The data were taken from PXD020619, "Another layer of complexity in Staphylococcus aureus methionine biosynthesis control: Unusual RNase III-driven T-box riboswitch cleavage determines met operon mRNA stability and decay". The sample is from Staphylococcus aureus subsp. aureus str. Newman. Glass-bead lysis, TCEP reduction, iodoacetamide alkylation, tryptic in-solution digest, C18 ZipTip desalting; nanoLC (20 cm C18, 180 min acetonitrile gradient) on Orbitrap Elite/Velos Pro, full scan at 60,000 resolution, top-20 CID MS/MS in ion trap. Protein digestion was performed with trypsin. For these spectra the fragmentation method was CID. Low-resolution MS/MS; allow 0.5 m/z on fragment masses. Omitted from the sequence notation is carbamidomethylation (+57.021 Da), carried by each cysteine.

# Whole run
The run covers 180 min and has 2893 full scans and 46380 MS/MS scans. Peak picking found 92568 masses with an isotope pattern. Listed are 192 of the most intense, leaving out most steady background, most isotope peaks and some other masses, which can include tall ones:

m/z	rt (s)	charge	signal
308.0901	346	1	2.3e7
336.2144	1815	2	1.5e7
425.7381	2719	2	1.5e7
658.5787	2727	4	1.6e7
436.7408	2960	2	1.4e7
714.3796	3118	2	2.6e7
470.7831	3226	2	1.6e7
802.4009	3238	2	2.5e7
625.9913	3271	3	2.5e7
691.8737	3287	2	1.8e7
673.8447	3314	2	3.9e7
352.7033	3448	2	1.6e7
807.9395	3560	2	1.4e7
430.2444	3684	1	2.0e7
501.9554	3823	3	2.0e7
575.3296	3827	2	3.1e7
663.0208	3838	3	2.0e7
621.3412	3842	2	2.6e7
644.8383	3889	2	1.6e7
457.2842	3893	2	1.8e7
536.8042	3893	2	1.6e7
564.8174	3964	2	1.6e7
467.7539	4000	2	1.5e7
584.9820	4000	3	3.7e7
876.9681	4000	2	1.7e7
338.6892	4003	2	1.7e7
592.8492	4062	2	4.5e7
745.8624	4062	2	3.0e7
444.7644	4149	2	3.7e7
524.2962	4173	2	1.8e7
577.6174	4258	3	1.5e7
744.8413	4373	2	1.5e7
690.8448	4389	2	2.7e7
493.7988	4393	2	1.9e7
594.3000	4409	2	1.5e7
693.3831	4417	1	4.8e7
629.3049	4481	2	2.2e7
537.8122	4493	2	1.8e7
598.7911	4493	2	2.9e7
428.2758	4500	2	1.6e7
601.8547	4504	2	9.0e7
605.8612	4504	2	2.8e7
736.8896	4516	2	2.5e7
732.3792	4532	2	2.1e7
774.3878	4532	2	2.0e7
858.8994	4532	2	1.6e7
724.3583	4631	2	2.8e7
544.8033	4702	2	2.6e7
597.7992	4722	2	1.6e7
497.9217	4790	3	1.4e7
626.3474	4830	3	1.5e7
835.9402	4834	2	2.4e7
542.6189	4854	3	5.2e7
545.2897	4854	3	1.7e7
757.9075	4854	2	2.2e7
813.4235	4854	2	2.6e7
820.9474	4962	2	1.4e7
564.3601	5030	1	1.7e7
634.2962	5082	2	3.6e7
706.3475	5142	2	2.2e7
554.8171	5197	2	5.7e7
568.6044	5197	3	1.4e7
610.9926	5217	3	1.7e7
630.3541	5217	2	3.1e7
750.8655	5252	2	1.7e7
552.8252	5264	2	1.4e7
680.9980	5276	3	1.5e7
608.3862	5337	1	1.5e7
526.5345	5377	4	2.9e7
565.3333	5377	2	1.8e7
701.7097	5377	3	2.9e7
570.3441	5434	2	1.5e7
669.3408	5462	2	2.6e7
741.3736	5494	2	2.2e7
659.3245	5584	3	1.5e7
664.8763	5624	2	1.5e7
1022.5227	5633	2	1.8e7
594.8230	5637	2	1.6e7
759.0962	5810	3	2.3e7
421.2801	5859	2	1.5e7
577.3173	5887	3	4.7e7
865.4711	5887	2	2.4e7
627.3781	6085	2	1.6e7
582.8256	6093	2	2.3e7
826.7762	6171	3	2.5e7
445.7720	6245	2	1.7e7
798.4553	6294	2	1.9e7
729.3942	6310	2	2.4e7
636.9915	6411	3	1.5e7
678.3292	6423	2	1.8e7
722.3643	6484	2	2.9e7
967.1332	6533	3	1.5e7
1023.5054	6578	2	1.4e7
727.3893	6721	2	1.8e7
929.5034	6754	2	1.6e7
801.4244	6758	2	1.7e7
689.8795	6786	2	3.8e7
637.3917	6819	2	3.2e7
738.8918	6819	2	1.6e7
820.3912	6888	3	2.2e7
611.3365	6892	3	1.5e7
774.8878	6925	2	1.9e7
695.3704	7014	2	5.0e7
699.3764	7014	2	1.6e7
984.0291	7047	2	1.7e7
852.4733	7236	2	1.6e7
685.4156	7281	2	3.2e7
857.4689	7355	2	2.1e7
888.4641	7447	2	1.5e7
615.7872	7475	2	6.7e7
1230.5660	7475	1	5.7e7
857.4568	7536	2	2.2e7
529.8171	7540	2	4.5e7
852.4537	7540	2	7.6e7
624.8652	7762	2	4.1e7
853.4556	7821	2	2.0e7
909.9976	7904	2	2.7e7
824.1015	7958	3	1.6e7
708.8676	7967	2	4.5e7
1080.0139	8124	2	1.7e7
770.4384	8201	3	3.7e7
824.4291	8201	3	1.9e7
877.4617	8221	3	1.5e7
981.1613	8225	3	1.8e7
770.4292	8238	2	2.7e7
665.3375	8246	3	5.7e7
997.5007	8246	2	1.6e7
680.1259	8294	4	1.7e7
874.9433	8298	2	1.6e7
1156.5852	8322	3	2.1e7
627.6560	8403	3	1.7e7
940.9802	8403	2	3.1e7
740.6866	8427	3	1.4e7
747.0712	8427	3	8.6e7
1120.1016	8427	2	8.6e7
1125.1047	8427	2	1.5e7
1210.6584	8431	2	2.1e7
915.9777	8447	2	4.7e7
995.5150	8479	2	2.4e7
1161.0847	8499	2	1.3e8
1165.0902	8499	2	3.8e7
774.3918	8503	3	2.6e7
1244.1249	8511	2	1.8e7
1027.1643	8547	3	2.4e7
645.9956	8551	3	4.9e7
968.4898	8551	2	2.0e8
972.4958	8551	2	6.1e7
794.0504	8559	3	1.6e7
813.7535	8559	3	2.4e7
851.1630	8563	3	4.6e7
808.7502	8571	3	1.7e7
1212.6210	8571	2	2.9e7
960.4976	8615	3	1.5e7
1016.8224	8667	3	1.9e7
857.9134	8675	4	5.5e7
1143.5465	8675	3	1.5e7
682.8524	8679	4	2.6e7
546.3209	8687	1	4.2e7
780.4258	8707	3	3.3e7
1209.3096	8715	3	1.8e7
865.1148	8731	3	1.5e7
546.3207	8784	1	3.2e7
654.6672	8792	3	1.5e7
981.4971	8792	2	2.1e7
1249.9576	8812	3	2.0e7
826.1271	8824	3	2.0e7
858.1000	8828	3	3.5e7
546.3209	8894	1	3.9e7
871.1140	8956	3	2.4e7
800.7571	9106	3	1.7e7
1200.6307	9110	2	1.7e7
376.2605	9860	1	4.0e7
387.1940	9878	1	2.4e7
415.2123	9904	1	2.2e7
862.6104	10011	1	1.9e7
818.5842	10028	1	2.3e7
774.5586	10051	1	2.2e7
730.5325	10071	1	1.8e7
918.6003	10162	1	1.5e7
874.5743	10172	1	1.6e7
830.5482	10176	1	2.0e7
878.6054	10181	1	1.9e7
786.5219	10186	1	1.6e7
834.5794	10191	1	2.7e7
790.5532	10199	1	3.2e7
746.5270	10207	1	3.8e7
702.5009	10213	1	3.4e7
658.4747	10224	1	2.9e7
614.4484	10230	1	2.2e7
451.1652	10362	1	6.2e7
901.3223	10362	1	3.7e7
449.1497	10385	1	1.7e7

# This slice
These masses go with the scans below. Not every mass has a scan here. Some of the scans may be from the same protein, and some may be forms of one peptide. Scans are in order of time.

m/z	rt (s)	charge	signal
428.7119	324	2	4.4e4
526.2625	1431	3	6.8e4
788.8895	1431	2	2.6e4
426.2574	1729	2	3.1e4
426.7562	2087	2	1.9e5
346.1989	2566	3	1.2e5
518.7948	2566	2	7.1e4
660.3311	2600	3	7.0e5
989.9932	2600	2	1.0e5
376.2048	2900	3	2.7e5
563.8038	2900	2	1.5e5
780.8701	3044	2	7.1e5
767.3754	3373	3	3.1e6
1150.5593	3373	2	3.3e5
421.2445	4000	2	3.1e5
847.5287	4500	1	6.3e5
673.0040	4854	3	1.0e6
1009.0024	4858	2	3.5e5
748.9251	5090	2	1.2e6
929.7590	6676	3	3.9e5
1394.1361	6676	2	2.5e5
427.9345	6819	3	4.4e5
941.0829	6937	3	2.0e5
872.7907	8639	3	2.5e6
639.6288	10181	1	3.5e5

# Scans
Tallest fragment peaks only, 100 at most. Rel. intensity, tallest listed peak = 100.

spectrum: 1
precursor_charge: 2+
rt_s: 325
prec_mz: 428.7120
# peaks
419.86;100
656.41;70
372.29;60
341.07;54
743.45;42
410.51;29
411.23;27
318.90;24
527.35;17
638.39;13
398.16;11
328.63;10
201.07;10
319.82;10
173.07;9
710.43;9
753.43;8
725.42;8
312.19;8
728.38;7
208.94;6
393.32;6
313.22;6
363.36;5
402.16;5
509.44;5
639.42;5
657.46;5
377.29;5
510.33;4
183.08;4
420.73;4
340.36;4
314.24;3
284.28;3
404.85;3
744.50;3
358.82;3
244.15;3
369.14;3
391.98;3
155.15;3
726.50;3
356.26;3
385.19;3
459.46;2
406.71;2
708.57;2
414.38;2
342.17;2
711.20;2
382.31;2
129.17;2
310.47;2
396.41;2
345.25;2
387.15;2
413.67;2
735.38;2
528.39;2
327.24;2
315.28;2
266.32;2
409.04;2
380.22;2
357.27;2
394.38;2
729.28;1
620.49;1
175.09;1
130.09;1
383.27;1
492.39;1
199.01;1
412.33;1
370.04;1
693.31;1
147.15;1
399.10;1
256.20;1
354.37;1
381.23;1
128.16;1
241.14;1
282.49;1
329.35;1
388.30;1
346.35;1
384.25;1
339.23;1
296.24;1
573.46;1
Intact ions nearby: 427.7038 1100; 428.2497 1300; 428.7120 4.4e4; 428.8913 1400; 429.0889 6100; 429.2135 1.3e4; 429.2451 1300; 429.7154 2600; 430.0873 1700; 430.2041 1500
Best hit: LSEENHK (99%)
Source protein: Cell cycle protein GpsB (gpsB, A6QGZ6)
Annotated peaks:
prec-H2O++ 419.86
y_5 656.41
y_6++ 372.29
y_6 743.45
y_4 527.35
y_5-H2O 638.39
y_3 398.16
y_5++ 328.63
b_2 201.07
a_2 173.07
b_6 710.43
y_6-H2O 725.42
b_3-H2O 312.19
y_5 isotope 657.46
y_2 284.28
y_6 isotope 744.50
y_6-H2O isotope 726.50
y_4 isotope 528.39
y_3 isotope 399.10

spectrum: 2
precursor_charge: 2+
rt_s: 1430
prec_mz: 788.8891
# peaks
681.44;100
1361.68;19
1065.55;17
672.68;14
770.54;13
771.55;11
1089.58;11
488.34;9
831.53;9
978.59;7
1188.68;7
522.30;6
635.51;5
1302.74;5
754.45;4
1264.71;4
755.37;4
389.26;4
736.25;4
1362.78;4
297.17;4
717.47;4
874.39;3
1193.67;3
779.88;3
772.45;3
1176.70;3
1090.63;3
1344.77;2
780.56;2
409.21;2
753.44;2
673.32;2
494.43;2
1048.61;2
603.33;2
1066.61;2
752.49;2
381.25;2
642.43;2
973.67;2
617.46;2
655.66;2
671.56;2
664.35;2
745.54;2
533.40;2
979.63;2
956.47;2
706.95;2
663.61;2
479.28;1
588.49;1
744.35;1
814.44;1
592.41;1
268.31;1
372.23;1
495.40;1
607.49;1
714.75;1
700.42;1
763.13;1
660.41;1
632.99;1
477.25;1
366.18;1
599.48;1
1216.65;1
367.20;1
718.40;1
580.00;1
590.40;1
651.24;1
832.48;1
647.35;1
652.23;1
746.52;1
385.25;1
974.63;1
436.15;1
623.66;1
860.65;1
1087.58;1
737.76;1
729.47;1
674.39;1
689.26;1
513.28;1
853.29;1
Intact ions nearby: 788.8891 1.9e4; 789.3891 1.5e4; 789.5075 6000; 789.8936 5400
Best hit: SKPAQSFNNDVNQK (99%)
Source protein: N-acetylmuramoyl-L-alanine amidase domain protein (NWMN_2543, A0A0H3KJ61)
Annotated peaks:
y_12++ 681.44
y_12 1361.68
y_9 1065.55
y_12-H2O++ 672.68
b_10 1089.58
y_4 488.34
y_7 831.53
y_8 978.59
b_11 1188.68
b_12 1302.74
y_11 1264.71
y_3 389.26
y_12 isotope 1362.78
y_6 717.47
y_10 1193.67
y_10-NH3 1176.70
b_10 isotope 1090.63
y_12-NH3 1344.77
b_5-H2O 494.43
y_9-NH3 1048.61
y_9 isotope 1066.61
y_8 isotope 979.63
y_6 isotope 718.40
y_7 isotope 832.48

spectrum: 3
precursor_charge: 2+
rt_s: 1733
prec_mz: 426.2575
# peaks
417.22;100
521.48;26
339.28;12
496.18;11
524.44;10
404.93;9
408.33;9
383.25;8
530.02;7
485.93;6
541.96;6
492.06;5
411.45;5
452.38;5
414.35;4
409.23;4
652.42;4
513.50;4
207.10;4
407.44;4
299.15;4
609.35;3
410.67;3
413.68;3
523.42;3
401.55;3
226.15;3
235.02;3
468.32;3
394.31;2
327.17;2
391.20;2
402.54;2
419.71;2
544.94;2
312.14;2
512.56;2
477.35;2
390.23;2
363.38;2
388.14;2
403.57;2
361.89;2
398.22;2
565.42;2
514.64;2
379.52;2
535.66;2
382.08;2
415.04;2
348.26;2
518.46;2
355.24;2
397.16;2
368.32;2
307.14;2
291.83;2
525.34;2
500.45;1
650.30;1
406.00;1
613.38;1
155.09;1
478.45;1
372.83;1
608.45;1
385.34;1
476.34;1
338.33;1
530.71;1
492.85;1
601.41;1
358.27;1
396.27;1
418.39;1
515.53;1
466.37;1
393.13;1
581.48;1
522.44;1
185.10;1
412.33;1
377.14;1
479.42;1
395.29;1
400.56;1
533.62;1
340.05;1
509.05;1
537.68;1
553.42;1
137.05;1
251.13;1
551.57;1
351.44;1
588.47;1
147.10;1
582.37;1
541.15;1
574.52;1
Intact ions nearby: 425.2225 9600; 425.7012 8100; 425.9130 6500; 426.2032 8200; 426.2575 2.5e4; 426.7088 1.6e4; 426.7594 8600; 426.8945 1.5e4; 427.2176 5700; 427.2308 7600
Best hit: QAEAIIAK[+8.0142] (99%)
Source protein: Uncharacterized protein (NWMN_1102, A0A0H3KFX5)
Annotated peaks:
prec-H2O++ 417.22
y_3 339.28
b_5-NH3 496.18
b_4-NH3 383.25
y_4 452.38
y_6 652.42
b_6-NH3 609.35
y_5 523.42
y_2 226.15
b_3-NH3 312.14

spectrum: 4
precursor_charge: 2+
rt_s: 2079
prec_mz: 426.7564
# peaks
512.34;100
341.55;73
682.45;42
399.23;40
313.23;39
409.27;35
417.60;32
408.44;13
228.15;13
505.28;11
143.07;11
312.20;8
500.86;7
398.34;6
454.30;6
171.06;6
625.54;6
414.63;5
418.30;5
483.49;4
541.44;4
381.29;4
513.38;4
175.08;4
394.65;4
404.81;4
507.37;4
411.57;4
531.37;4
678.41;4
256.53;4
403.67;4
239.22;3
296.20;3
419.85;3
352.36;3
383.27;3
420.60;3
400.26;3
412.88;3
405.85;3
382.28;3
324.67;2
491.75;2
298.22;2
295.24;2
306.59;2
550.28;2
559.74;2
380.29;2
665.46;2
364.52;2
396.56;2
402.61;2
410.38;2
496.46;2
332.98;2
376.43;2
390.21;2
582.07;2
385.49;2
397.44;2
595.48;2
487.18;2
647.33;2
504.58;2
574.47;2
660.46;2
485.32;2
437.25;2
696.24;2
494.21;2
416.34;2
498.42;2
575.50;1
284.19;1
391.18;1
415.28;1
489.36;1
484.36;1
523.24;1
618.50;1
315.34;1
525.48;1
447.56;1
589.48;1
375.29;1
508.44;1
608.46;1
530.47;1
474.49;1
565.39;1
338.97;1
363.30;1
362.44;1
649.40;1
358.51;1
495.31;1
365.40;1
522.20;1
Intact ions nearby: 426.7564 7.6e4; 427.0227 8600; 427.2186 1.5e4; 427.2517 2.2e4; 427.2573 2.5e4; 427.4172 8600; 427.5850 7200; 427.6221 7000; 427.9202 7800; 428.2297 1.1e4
Best hit: GLGIISHR (99%)
Source protein: N-acetylmuramoyl-L-alanine amidase domain protein (NWMN_2543, A0A0H3KJ61)
Annotated peaks:
y_4 512.34
y_6++ 341.55
y_6 682.45
y_3 399.23
y_5++ 313.23
prec-H2O++ 417.60
b_3 228.15
a_2 143.07
y_2 312.20
b_5 454.30
b_2 171.06
b_6 541.44
y_1 175.08
b_7 678.41
y_3 isotope 400.26

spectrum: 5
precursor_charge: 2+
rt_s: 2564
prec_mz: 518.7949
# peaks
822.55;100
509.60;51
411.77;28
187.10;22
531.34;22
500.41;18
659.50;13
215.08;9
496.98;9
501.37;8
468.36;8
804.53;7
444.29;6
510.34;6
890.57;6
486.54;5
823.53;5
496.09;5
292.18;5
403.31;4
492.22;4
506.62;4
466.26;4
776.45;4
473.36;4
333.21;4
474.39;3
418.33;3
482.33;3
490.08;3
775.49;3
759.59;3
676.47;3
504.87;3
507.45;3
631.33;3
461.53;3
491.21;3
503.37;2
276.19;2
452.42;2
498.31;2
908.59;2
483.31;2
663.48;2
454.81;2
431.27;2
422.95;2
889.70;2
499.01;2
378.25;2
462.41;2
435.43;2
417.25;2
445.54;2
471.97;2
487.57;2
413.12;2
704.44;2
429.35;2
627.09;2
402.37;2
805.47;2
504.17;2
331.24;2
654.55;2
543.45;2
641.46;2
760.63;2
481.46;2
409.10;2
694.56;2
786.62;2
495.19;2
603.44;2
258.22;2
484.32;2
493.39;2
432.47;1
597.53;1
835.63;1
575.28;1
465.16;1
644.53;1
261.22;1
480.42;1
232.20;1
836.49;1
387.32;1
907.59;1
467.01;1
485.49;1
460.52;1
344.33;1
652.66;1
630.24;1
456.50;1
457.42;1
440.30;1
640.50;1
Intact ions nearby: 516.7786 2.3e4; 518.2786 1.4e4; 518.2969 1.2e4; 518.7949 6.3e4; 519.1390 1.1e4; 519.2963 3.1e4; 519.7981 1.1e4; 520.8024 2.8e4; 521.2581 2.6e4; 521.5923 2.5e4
Best hit: TIYKPTWK (99%)
Source protein: N-acetylmuramoyl-L-alanine amidase domain protein (NWMN_2543, A0A0H3KJ61)
Annotated peaks:
y_6 822.55
prec-H2O++ 509.60
y_6++ 411.77
a_2 187.10
y_4 531.34
y_5 659.50
b_2 215.08
y_7++ 468.36
y_6-H2O 804.53
b_7 890.57
y_6 isotope 823.53
y_2 333.21
a_6 676.47
b_3 378.25
y_3-NH3 417.25

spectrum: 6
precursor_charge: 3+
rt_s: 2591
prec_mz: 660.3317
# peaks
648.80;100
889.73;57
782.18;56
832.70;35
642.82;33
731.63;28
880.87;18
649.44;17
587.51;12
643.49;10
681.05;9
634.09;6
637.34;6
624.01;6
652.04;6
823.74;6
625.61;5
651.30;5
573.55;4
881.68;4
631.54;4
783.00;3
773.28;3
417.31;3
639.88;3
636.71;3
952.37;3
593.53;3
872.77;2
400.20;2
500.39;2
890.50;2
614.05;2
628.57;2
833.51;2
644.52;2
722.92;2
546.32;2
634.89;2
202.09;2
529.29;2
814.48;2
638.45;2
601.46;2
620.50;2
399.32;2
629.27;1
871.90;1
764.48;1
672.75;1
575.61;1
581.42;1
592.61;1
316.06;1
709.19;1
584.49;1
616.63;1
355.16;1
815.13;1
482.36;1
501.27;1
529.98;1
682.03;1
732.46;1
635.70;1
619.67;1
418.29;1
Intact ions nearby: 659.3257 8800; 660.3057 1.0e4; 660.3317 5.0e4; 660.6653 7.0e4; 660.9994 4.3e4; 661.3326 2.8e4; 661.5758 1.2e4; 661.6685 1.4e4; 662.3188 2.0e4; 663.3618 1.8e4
Best hit: SNNTTTNTSSNNVDILKR (99%)
Source protein: Cell cycle protein GpsB (gpsB, A6QGZ6)
Annotated peaks:
y_16++ 889.73
y_14++ 782.18
y_15++ 832.70
y_13++ 731.63
y_16-H2O++ or y_16-NH3++ 880.87
y_16-H2O+++ 587.51
y_12++ 681.05
y_11++ 624.01
y_10++ 573.55
b_4 417.31
b_4-NH3 400.20
b_4 isotope 418.29

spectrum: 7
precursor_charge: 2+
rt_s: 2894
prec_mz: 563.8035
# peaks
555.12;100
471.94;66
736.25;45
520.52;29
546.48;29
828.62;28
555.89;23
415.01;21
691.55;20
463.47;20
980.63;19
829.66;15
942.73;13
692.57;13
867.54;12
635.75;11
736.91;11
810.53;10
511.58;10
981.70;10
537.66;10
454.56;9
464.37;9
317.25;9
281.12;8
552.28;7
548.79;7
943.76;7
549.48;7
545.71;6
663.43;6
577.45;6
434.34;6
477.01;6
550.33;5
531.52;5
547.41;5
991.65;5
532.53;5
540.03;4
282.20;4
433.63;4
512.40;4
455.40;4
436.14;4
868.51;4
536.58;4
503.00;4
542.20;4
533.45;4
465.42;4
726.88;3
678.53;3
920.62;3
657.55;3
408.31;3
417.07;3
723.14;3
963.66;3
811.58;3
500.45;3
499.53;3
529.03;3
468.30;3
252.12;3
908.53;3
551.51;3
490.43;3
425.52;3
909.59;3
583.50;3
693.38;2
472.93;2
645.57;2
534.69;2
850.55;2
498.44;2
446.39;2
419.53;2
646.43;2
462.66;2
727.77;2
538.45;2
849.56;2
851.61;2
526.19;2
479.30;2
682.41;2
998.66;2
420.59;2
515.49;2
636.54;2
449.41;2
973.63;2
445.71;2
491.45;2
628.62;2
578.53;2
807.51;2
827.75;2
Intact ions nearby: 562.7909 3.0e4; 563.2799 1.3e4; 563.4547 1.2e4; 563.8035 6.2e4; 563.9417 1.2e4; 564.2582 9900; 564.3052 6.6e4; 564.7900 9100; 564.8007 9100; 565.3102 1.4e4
Best hit: SPNHNLFGIK (99%)
Source protein: N-acetylmuramoyl-L-alanine amidase domain protein (NWMN_2543, A0A0H3KJ61)
Annotated peaks:
prec-H2O++ 555.12
y_8++ 471.94
y_9++ 520.52
y_7 828.62
y_7++ 415.01
y_6 691.55
b_9 980.63
y_7 isotope 829.66
y_8 942.73
b_8 867.54
b_7 810.53
b_9 isotope 981.70
y_4 464.37
y_3 317.25
y_8 isotope 943.76
b_6 663.43
y_5 577.45
b_8 isotope 868.51
y_4 isotope 465.42
a_4 408.31
b_9-NH3 963.66
b_8-NH3 850.55
y_4-H2O 446.39
b_8-H2O 849.56
y_5 isotope 578.53

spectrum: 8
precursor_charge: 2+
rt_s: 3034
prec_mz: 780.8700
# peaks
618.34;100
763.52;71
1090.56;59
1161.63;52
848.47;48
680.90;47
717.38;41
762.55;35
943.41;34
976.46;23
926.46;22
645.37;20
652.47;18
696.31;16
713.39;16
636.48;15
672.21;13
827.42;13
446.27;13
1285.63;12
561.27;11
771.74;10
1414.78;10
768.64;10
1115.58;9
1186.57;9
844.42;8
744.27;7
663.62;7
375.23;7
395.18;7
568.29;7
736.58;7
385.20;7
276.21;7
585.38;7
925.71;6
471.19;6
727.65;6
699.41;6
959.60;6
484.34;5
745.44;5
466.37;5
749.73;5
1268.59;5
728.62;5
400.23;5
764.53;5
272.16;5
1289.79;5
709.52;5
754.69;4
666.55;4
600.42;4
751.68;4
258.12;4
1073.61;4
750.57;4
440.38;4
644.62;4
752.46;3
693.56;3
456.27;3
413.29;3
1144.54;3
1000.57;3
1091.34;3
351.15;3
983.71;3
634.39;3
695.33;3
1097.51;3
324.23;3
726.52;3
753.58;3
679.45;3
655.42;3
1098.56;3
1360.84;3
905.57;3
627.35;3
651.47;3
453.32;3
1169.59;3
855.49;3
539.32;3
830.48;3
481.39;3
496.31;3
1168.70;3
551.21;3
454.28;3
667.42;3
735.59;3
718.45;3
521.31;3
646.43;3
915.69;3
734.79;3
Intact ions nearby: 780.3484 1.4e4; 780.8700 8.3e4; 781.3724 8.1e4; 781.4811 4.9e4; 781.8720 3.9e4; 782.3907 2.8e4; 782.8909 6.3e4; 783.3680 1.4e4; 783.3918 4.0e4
Best hit: AEAQANQMVGDAVEK (99%)
Source protein: Uncharacterized protein (NWMN_1102, A0A0H3KFX5)
Annotated peaks:
y_6 618.34
y_10 1090.56
y_11 1161.63
y_8 848.47
y_13++ 680.90
y_7 717.38
b_9 943.41
y_9 976.46
b_9-NH3 926.46
y_12++ 645.37
b_7-NH3 696.31
b_7 713.39
y_12-H2O++ 636.48
b_8-NH3 827.42
y_4 446.27
b_13 1285.63
y_5 561.27
prec-H2O++ 771.74
b_14 1414.78
b_11 1115.58
b_12 1186.57
b_8 844.42
y_3 375.23
b_6-NH3 568.29
y_2 276.21
b_6 585.38
b_5 471.19
y_7-H2O 699.41
b_13-NH3 1268.59
b_4 400.23
b_3 272.16
y_6-H2O 600.42
y_10-NH3 1073.61
y_11-NH3 1144.54
b_10 1000.57
b_7-H2O 695.33
b_11-H2O 1097.51
b_5-H2O 453.32
b_12-NH3 1169.59
y_8-H2O 830.48
y_7 isotope 718.45

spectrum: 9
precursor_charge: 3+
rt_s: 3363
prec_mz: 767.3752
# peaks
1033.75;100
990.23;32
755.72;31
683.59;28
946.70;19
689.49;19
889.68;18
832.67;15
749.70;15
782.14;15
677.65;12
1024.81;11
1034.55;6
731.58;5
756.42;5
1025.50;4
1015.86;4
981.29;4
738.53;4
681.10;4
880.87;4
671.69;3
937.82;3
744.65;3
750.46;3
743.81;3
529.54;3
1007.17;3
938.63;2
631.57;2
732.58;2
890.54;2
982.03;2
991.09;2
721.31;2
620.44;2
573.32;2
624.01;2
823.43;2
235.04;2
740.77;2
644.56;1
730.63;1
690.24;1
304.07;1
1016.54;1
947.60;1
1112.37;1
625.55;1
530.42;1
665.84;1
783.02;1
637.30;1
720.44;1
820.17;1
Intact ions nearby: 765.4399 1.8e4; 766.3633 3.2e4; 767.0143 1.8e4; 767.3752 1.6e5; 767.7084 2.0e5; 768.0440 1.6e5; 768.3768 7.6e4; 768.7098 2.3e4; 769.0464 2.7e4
Against scan 6, this peptide measures about 321.13 Da heavier. Shared peaks include that scan's y_12++, y_13++, y_14++, y_15++ and y_16++.
Best hit: SFSSNNTTTNTSSNNVDILKR (99%)
Source protein: Cell cycle protein GpsB (gpsB, A6QGZ6)
Annotated peaks:
y_19++ 1033.75
y_18++ 990.23
y_19-H2O+++ 683.59
y_17++ 946.70
y_19+++ 689.49
y_16++ 889.68
y_15++ 832.67
y_14++ 782.14
y_19-H2O++ or y_19-NH3++ 1024.81
y_13++ 731.58
y_12++ 681.10
y_4 529.54
y_17+++ 631.57
y_4 isotope 530.42

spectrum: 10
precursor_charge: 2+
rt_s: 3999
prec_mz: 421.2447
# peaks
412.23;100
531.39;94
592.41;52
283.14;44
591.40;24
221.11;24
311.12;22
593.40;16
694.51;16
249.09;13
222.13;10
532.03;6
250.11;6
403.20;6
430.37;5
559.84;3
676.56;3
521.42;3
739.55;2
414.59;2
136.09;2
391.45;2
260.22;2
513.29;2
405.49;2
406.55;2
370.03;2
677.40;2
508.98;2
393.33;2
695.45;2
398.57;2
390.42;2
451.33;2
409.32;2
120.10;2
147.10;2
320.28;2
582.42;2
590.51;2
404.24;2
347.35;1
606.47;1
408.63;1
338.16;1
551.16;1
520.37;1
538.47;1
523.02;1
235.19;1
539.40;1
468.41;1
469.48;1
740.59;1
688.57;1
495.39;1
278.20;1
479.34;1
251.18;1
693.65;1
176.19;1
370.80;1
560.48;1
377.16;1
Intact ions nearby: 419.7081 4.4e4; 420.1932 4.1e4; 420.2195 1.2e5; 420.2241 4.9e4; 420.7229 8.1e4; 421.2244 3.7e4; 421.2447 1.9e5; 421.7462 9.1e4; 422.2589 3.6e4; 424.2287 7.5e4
Best hit: FYTGILK (99%)
Source protein: 5'-methylthioadenosine/S-adenosylhomocysteine nucleosidase (mtnN, A6QHE1)
Annotated peaks:
y_5 531.39
a_2 283.14
b_2 311.12
y_6 694.51
y_4 430.37
y_6-H2O 676.56
Imm-Y 136.09
y_2 260.22
y_5-H2O 513.29

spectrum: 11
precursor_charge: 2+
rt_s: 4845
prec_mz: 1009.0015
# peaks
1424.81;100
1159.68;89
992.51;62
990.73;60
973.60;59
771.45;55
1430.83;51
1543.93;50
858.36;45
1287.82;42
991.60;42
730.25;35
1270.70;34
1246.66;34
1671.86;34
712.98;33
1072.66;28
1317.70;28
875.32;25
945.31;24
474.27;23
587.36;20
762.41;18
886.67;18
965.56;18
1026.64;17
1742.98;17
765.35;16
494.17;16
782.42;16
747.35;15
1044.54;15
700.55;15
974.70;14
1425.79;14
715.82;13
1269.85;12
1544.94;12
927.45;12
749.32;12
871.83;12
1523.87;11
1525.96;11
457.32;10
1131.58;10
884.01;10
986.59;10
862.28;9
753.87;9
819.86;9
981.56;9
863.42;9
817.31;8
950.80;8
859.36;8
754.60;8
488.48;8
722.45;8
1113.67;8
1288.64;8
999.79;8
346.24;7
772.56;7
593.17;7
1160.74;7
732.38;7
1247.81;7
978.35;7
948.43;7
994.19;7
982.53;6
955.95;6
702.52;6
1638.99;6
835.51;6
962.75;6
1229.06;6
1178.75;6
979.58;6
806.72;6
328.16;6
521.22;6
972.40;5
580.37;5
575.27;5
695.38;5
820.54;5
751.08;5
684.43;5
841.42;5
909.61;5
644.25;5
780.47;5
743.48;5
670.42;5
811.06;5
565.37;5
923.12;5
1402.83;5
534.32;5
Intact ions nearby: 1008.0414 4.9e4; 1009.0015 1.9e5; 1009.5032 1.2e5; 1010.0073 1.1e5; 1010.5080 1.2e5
Best hit: SYQDVHQSVSDALIQAQK (99%)
Source protein: Uncharacterized protein (NWMN_1102, A0A0H3KFX5)
Annotated peaks:
y_13 1424.81
y_11 1159.68
y_9 973.60
y_7 771.45
b_13 1430.83
b_14 1543.93
b_7 858.36
y_12 1287.82
b_6 730.25
b_11 1246.66
b_15 1671.86
y_13++ 712.98
y_10 1072.66
b_12 1317.70
b_8 945.31
y_4 474.27
y_5 587.36
y_14++ 762.41
y_8 886.67
y_17++ 965.56
b_9-H2O 1026.64
b_16 1742.98
b_4 494.17
b_9 1044.54
y_6 700.55
y_9 isotope 974.70
y_13 isotope 1425.79
b_14 isotope 1544.94
b_8-H2O 927.45
y_14 1523.87
y_4-NH3 457.32
b_10 1131.58
y_16++ 884.01
y_15++ 819.86
b_7 isotope 859.36
y_7-NH3 754.60
b_10-H2O 1113.67
y_12 isotope 1288.64
y_3 346.24
y_7 isotope 772.56
b_5 593.17
y_11 isotope 1160.74
b_11 isotope 1247.81
a_6 702.52
y_15 1638.99
y_3-H2O 328.16
y_11++ 580.37
b_5-H2O 575.27
b_7-NH3 841.42
a_5 565.37

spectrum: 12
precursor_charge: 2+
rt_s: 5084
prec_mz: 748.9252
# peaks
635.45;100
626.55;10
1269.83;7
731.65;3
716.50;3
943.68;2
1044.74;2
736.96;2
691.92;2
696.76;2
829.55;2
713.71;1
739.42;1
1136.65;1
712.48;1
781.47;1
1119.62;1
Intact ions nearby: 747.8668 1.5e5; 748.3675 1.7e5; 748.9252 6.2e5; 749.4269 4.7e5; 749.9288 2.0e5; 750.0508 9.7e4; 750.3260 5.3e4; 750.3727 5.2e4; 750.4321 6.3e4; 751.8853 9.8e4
Best hit: NLPQTNINQLLTK (99%)
Source protein: N-acetylmuramoyl-L-alanine amidase domain protein (NWMN_2543, A0A0H3KJ61)
Annotated peaks:
y_11++ 635.45
y_11-H2O++ 626.55
y_11 1269.83
y_6 716.50
y_8 943.68
y_9 1044.74
y_12++ 691.92
b_10 1136.65
b_7 781.47
b_10-NH3 1119.62

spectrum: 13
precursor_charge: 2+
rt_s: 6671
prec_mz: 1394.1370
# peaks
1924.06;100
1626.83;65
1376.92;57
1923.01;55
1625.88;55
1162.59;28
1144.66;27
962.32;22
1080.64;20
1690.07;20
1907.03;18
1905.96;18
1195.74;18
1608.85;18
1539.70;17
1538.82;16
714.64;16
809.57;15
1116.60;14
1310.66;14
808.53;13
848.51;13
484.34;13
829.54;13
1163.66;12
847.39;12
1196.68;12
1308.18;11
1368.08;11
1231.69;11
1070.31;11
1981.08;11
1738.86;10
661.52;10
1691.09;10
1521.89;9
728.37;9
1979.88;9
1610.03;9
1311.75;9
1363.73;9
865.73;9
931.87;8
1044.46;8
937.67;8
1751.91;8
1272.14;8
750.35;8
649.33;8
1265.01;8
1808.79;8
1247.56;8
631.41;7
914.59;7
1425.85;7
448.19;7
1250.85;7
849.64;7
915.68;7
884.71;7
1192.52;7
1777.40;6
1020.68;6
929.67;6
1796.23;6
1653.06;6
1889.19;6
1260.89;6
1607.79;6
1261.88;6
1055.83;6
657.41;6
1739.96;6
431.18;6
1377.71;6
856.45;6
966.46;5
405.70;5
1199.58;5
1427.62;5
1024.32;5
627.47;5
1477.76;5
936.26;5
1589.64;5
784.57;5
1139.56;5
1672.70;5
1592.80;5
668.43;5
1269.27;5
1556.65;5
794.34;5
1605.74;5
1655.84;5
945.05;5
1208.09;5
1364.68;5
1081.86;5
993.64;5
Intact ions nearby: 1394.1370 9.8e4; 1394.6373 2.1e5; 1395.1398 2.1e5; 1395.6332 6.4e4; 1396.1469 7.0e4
Best hit: ATSLFETDPSISNNDDSGQFNVVDSK (99%)
Source protein: N-acetylmuramoyl-L-alanine amidase domain protein (NWMN_2543, A0A0H3KJ61)
Annotated peaks:
y_15 isotope 1626.83
y_18 1923.01
y_15 1625.88
b_11 1162.59
b_11-H2O 1144.66
y_18++ or b_9 962.32
y_10 1080.64
y_18-NH3 isotope 1907.03
y_18-NH3 1905.96
y_11 1195.74
y_15-NH3 1608.85
y_14 isotope 1539.70
y_14 1538.82
y_12 1310.66
y_7 808.53
b_11 isotope 1163.66
b_8-H2O 847.39
y_11 isotope 1196.68
y_24++ 1308.18
b_12-H2O 1231.69
y_20++ 1070.31
b_19 isotope 1981.08
y_16 1738.86
y_6 661.52
b_19 1979.88
y_15-NH3 isotope 1610.03
y_12 isotope 1311.75
b_13 1363.73
b_8 865.73
b_7 750.35
b_6 649.33
y_17-NH3 1808.79
b_6-H2O 631.41
y_4 448.19
y_15-H2O 1607.79
y_16 isotope 1739.96
b_14 1477.76
b_15 1592.80
y_22++ 1208.09
b_13 isotope 1364.68
y_9 993.64

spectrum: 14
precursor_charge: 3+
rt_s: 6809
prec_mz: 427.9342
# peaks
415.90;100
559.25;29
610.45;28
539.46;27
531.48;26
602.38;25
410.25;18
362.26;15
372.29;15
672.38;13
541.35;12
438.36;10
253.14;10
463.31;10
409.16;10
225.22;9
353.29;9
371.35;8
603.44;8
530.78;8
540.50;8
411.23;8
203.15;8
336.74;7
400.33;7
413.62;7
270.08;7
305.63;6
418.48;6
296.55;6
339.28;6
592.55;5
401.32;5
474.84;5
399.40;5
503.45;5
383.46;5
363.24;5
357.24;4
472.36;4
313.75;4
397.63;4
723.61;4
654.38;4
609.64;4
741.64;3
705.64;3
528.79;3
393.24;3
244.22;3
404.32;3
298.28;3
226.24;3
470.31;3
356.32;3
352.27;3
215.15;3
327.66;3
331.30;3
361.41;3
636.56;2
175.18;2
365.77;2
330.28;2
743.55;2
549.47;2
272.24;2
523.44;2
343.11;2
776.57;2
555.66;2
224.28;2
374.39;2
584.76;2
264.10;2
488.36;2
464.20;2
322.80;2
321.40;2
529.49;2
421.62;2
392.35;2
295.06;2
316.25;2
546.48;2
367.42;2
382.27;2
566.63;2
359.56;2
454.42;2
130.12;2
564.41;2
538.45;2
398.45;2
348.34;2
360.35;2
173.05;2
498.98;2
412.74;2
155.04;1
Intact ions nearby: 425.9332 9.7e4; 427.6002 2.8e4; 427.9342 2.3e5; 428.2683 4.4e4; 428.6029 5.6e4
Best hit: none found

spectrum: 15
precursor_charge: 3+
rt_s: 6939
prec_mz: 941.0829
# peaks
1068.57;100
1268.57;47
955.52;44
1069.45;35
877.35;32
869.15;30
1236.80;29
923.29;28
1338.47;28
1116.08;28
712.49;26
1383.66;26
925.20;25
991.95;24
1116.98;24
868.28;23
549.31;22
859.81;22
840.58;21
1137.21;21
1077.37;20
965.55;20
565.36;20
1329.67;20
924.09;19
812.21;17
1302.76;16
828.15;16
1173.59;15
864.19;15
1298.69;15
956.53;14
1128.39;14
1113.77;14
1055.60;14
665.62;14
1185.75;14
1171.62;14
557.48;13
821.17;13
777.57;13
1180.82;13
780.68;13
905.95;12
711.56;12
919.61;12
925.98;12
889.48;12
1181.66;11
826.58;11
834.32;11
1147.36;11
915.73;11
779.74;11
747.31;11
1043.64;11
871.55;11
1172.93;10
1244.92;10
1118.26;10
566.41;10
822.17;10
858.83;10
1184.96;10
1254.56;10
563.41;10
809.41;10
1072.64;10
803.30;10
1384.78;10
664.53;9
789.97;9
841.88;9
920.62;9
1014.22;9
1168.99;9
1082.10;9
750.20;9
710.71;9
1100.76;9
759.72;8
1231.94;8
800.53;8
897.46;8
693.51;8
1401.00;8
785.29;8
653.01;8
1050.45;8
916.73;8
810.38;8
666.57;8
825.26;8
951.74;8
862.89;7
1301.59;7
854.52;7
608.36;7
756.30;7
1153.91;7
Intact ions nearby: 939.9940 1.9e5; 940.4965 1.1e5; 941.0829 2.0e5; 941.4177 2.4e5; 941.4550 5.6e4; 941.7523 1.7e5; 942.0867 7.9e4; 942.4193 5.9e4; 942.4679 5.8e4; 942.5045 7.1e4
Best hit: SSSKDNQSMSDSALDSILDQYSEDAK (99%)
Source protein: N-acetylmuramoyl-L-alanine amidase domain protein (NWMN_2543, A0A0H3KJ61)
Annotated peaks:
y_9 1068.57
y_11 1268.57
y_8 955.52
y_9 isotope 1069.45
b_17++ 877.35
b_25++ 1338.47
y_6 712.49
y_12 1383.66
y_5 549.31
y_7 840.58
b_21++ 1137.21
b_9 965.55
b_24++ 1302.76
y_15++ 828.15
y_8 isotope 956.53
b_20++ 1055.60
b_16++ 821.17
b_15++ 777.57
b_22++ 1180.82
b_8 834.32
b_7 747.31
b_12 1254.56
y_12 isotope 1384.78
y_9-H2O 1050.45

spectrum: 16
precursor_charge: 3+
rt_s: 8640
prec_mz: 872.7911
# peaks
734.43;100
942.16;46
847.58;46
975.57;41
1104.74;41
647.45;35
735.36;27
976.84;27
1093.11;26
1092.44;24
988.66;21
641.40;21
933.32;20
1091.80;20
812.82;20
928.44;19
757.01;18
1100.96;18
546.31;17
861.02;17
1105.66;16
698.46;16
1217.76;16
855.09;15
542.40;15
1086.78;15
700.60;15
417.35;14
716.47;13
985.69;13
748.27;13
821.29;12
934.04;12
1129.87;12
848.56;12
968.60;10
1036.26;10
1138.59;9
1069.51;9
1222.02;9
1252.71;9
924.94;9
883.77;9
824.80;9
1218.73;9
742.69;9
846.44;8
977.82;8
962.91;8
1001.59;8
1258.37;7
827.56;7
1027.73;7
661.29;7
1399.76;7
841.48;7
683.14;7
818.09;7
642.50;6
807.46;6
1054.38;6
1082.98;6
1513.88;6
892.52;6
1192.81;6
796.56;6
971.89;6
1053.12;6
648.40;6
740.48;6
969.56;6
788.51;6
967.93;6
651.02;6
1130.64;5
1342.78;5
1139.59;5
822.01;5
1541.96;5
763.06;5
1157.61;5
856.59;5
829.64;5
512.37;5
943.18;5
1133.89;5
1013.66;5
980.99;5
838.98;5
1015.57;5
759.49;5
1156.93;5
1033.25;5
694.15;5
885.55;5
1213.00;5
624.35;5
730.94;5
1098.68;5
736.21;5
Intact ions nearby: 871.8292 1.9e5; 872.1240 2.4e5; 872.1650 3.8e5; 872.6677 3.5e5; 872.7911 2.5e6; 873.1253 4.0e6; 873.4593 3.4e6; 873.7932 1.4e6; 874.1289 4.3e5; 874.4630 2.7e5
Best hit: VKNGLEPTEVANFLEQLSTEIER (99%)
Source protein: Uncharacterized protein (NWMN_1102, A0A0H3KFX5)
Annotated peaks:
y_6 734.43
b_17++ 942.16
y_7 847.58
y_8 975.57
y_9 1104.74
y_5 647.45
y_6 isotope 735.36
y_17++ 988.66
b_6 641.40
b_20-H2O++ 1091.80
b_14++ 757.01
b_20++ or y_19-H2O++ 1100.96
y_4 546.31
y_9 isotope 1105.66
y_10 1217.76
b_13++ 700.60
y_3 417.35
y_6-H2O 716.47
b_18++ 985.69
y_7 isotope 848.56
b_9 968.60
b_19++ 1036.26
b_22++ 1222.02
b_12 1252.71
y_10 isotope 1218.73
b_13 1399.76
y_11++ 683.14
b_6 isotope 642.50
y_18++ 1053.12
y_5 isotope 648.40
b_9 isotope 969.56
b_5 512.37
b_16++ 885.55

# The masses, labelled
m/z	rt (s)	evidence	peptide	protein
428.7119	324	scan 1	LSEENHK	gpsB
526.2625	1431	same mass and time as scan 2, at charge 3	SKPAQSFNNDVNQK	N-acetylmuramoyl-L-alanine amidase domain protein (A0A0H3KJ61)
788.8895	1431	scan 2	SKPAQSFNNDVNQK	N-acetylmuramoyl-L-alanine amidase domain protein (A0A0H3KJ61)
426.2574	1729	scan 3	QAEAIIAK[+8.0142]	Uncharacterized protein (A0A0H3KFX5)
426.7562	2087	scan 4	GLGIISHR	N-acetylmuramoyl-L-alanine amidase domain protein (A0A0H3KJ61)
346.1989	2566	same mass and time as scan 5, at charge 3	TIYKPTWK	N-acetylmuramoyl-L-alanine amidase domain protein (A0A0H3KJ61)
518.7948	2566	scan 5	TIYKPTWK	N-acetylmuramoyl-L-alanine amidase domain protein (A0A0H3KJ61)
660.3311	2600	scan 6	SNNTTTNTSSNNVDILKR	gpsB
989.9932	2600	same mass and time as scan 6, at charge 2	SNNTTTNTSSNNVDILKR	gpsB
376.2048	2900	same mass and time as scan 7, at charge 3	SPNHNLFGIK	N-acetylmuramoyl-L-alanine amidase domain protein (A0A0H3KJ61)
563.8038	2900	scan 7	SPNHNLFGIK	N-acetylmuramoyl-L-alanine amidase domain protein (A0A0H3KJ61)
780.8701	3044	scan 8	AEAQANQMVGDAVEK	Uncharacterized protein (A0A0H3KFX5)
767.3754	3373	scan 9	SFSSNNTTTNTSSNNVDILKR	gpsB
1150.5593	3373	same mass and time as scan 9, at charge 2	SFSSNNTTTNTSSNNVDILKR	gpsB
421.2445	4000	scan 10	FYTGILK	mtnN
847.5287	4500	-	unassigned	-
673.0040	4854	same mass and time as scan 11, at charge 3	SYQDVHQSVSDALIQAQK	Uncharacterized protein (A0A0H3KFX5)
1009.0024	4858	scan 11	SYQDVHQSVSDALIQAQK	Uncharacterized protein (A0A0H3KFX5)
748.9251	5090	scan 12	NLPQTNINQLLTK	N-acetylmuramoyl-L-alanine amidase domain protein (A0A0H3KJ61)
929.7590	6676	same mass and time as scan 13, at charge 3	ATSLFETDPSISNNDDSGQFNVVDSK	N-acetylmuramoyl-L-alanine amidase domain protein (A0A0H3KJ61)
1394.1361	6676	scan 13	ATSLFETDPSISNNDDSGQFNVVDSK	N-acetylmuramoyl-L-alanine amidase domain protein (A0A0H3KJ61)
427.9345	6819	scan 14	unassigned	-
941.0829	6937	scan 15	SSSKDNQSMSDSALDSILDQYSEDAK	N-acetylmuramoyl-L-alanine amidase domain protein (A0A0H3KJ61)
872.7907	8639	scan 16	VKNGLEPTEVANFLEQLSTEIER	Uncharacterized protein (A0A0H3KFX5)
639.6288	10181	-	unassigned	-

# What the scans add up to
- Scans 1, 6 and 9: 3 peptides of Cell cycle protein GpsB (gpsB, A6QGZ6). These scans cover residues 55-61 and 83-103 of its 114 residues.
- Scans 2, 4, 5, 7, 12, 13 and 15: 7 peptides of N-acetylmuramoyl-L-alanine amidase domain protein (NWMN_2543, A0A0H3KJ61). These scans cover residues 98-110, 216-241, 276-289, 293-318, 363-372, 425-432 and 596-603 of its 619 residues.
- Scans 3, 8, 11 and 16: 4 peptides of Uncharacterized protein (NWMN_1102, A0A0H3KFX5). These scans cover residues 16-38, 59-76 and 88-110 of its 205 residues.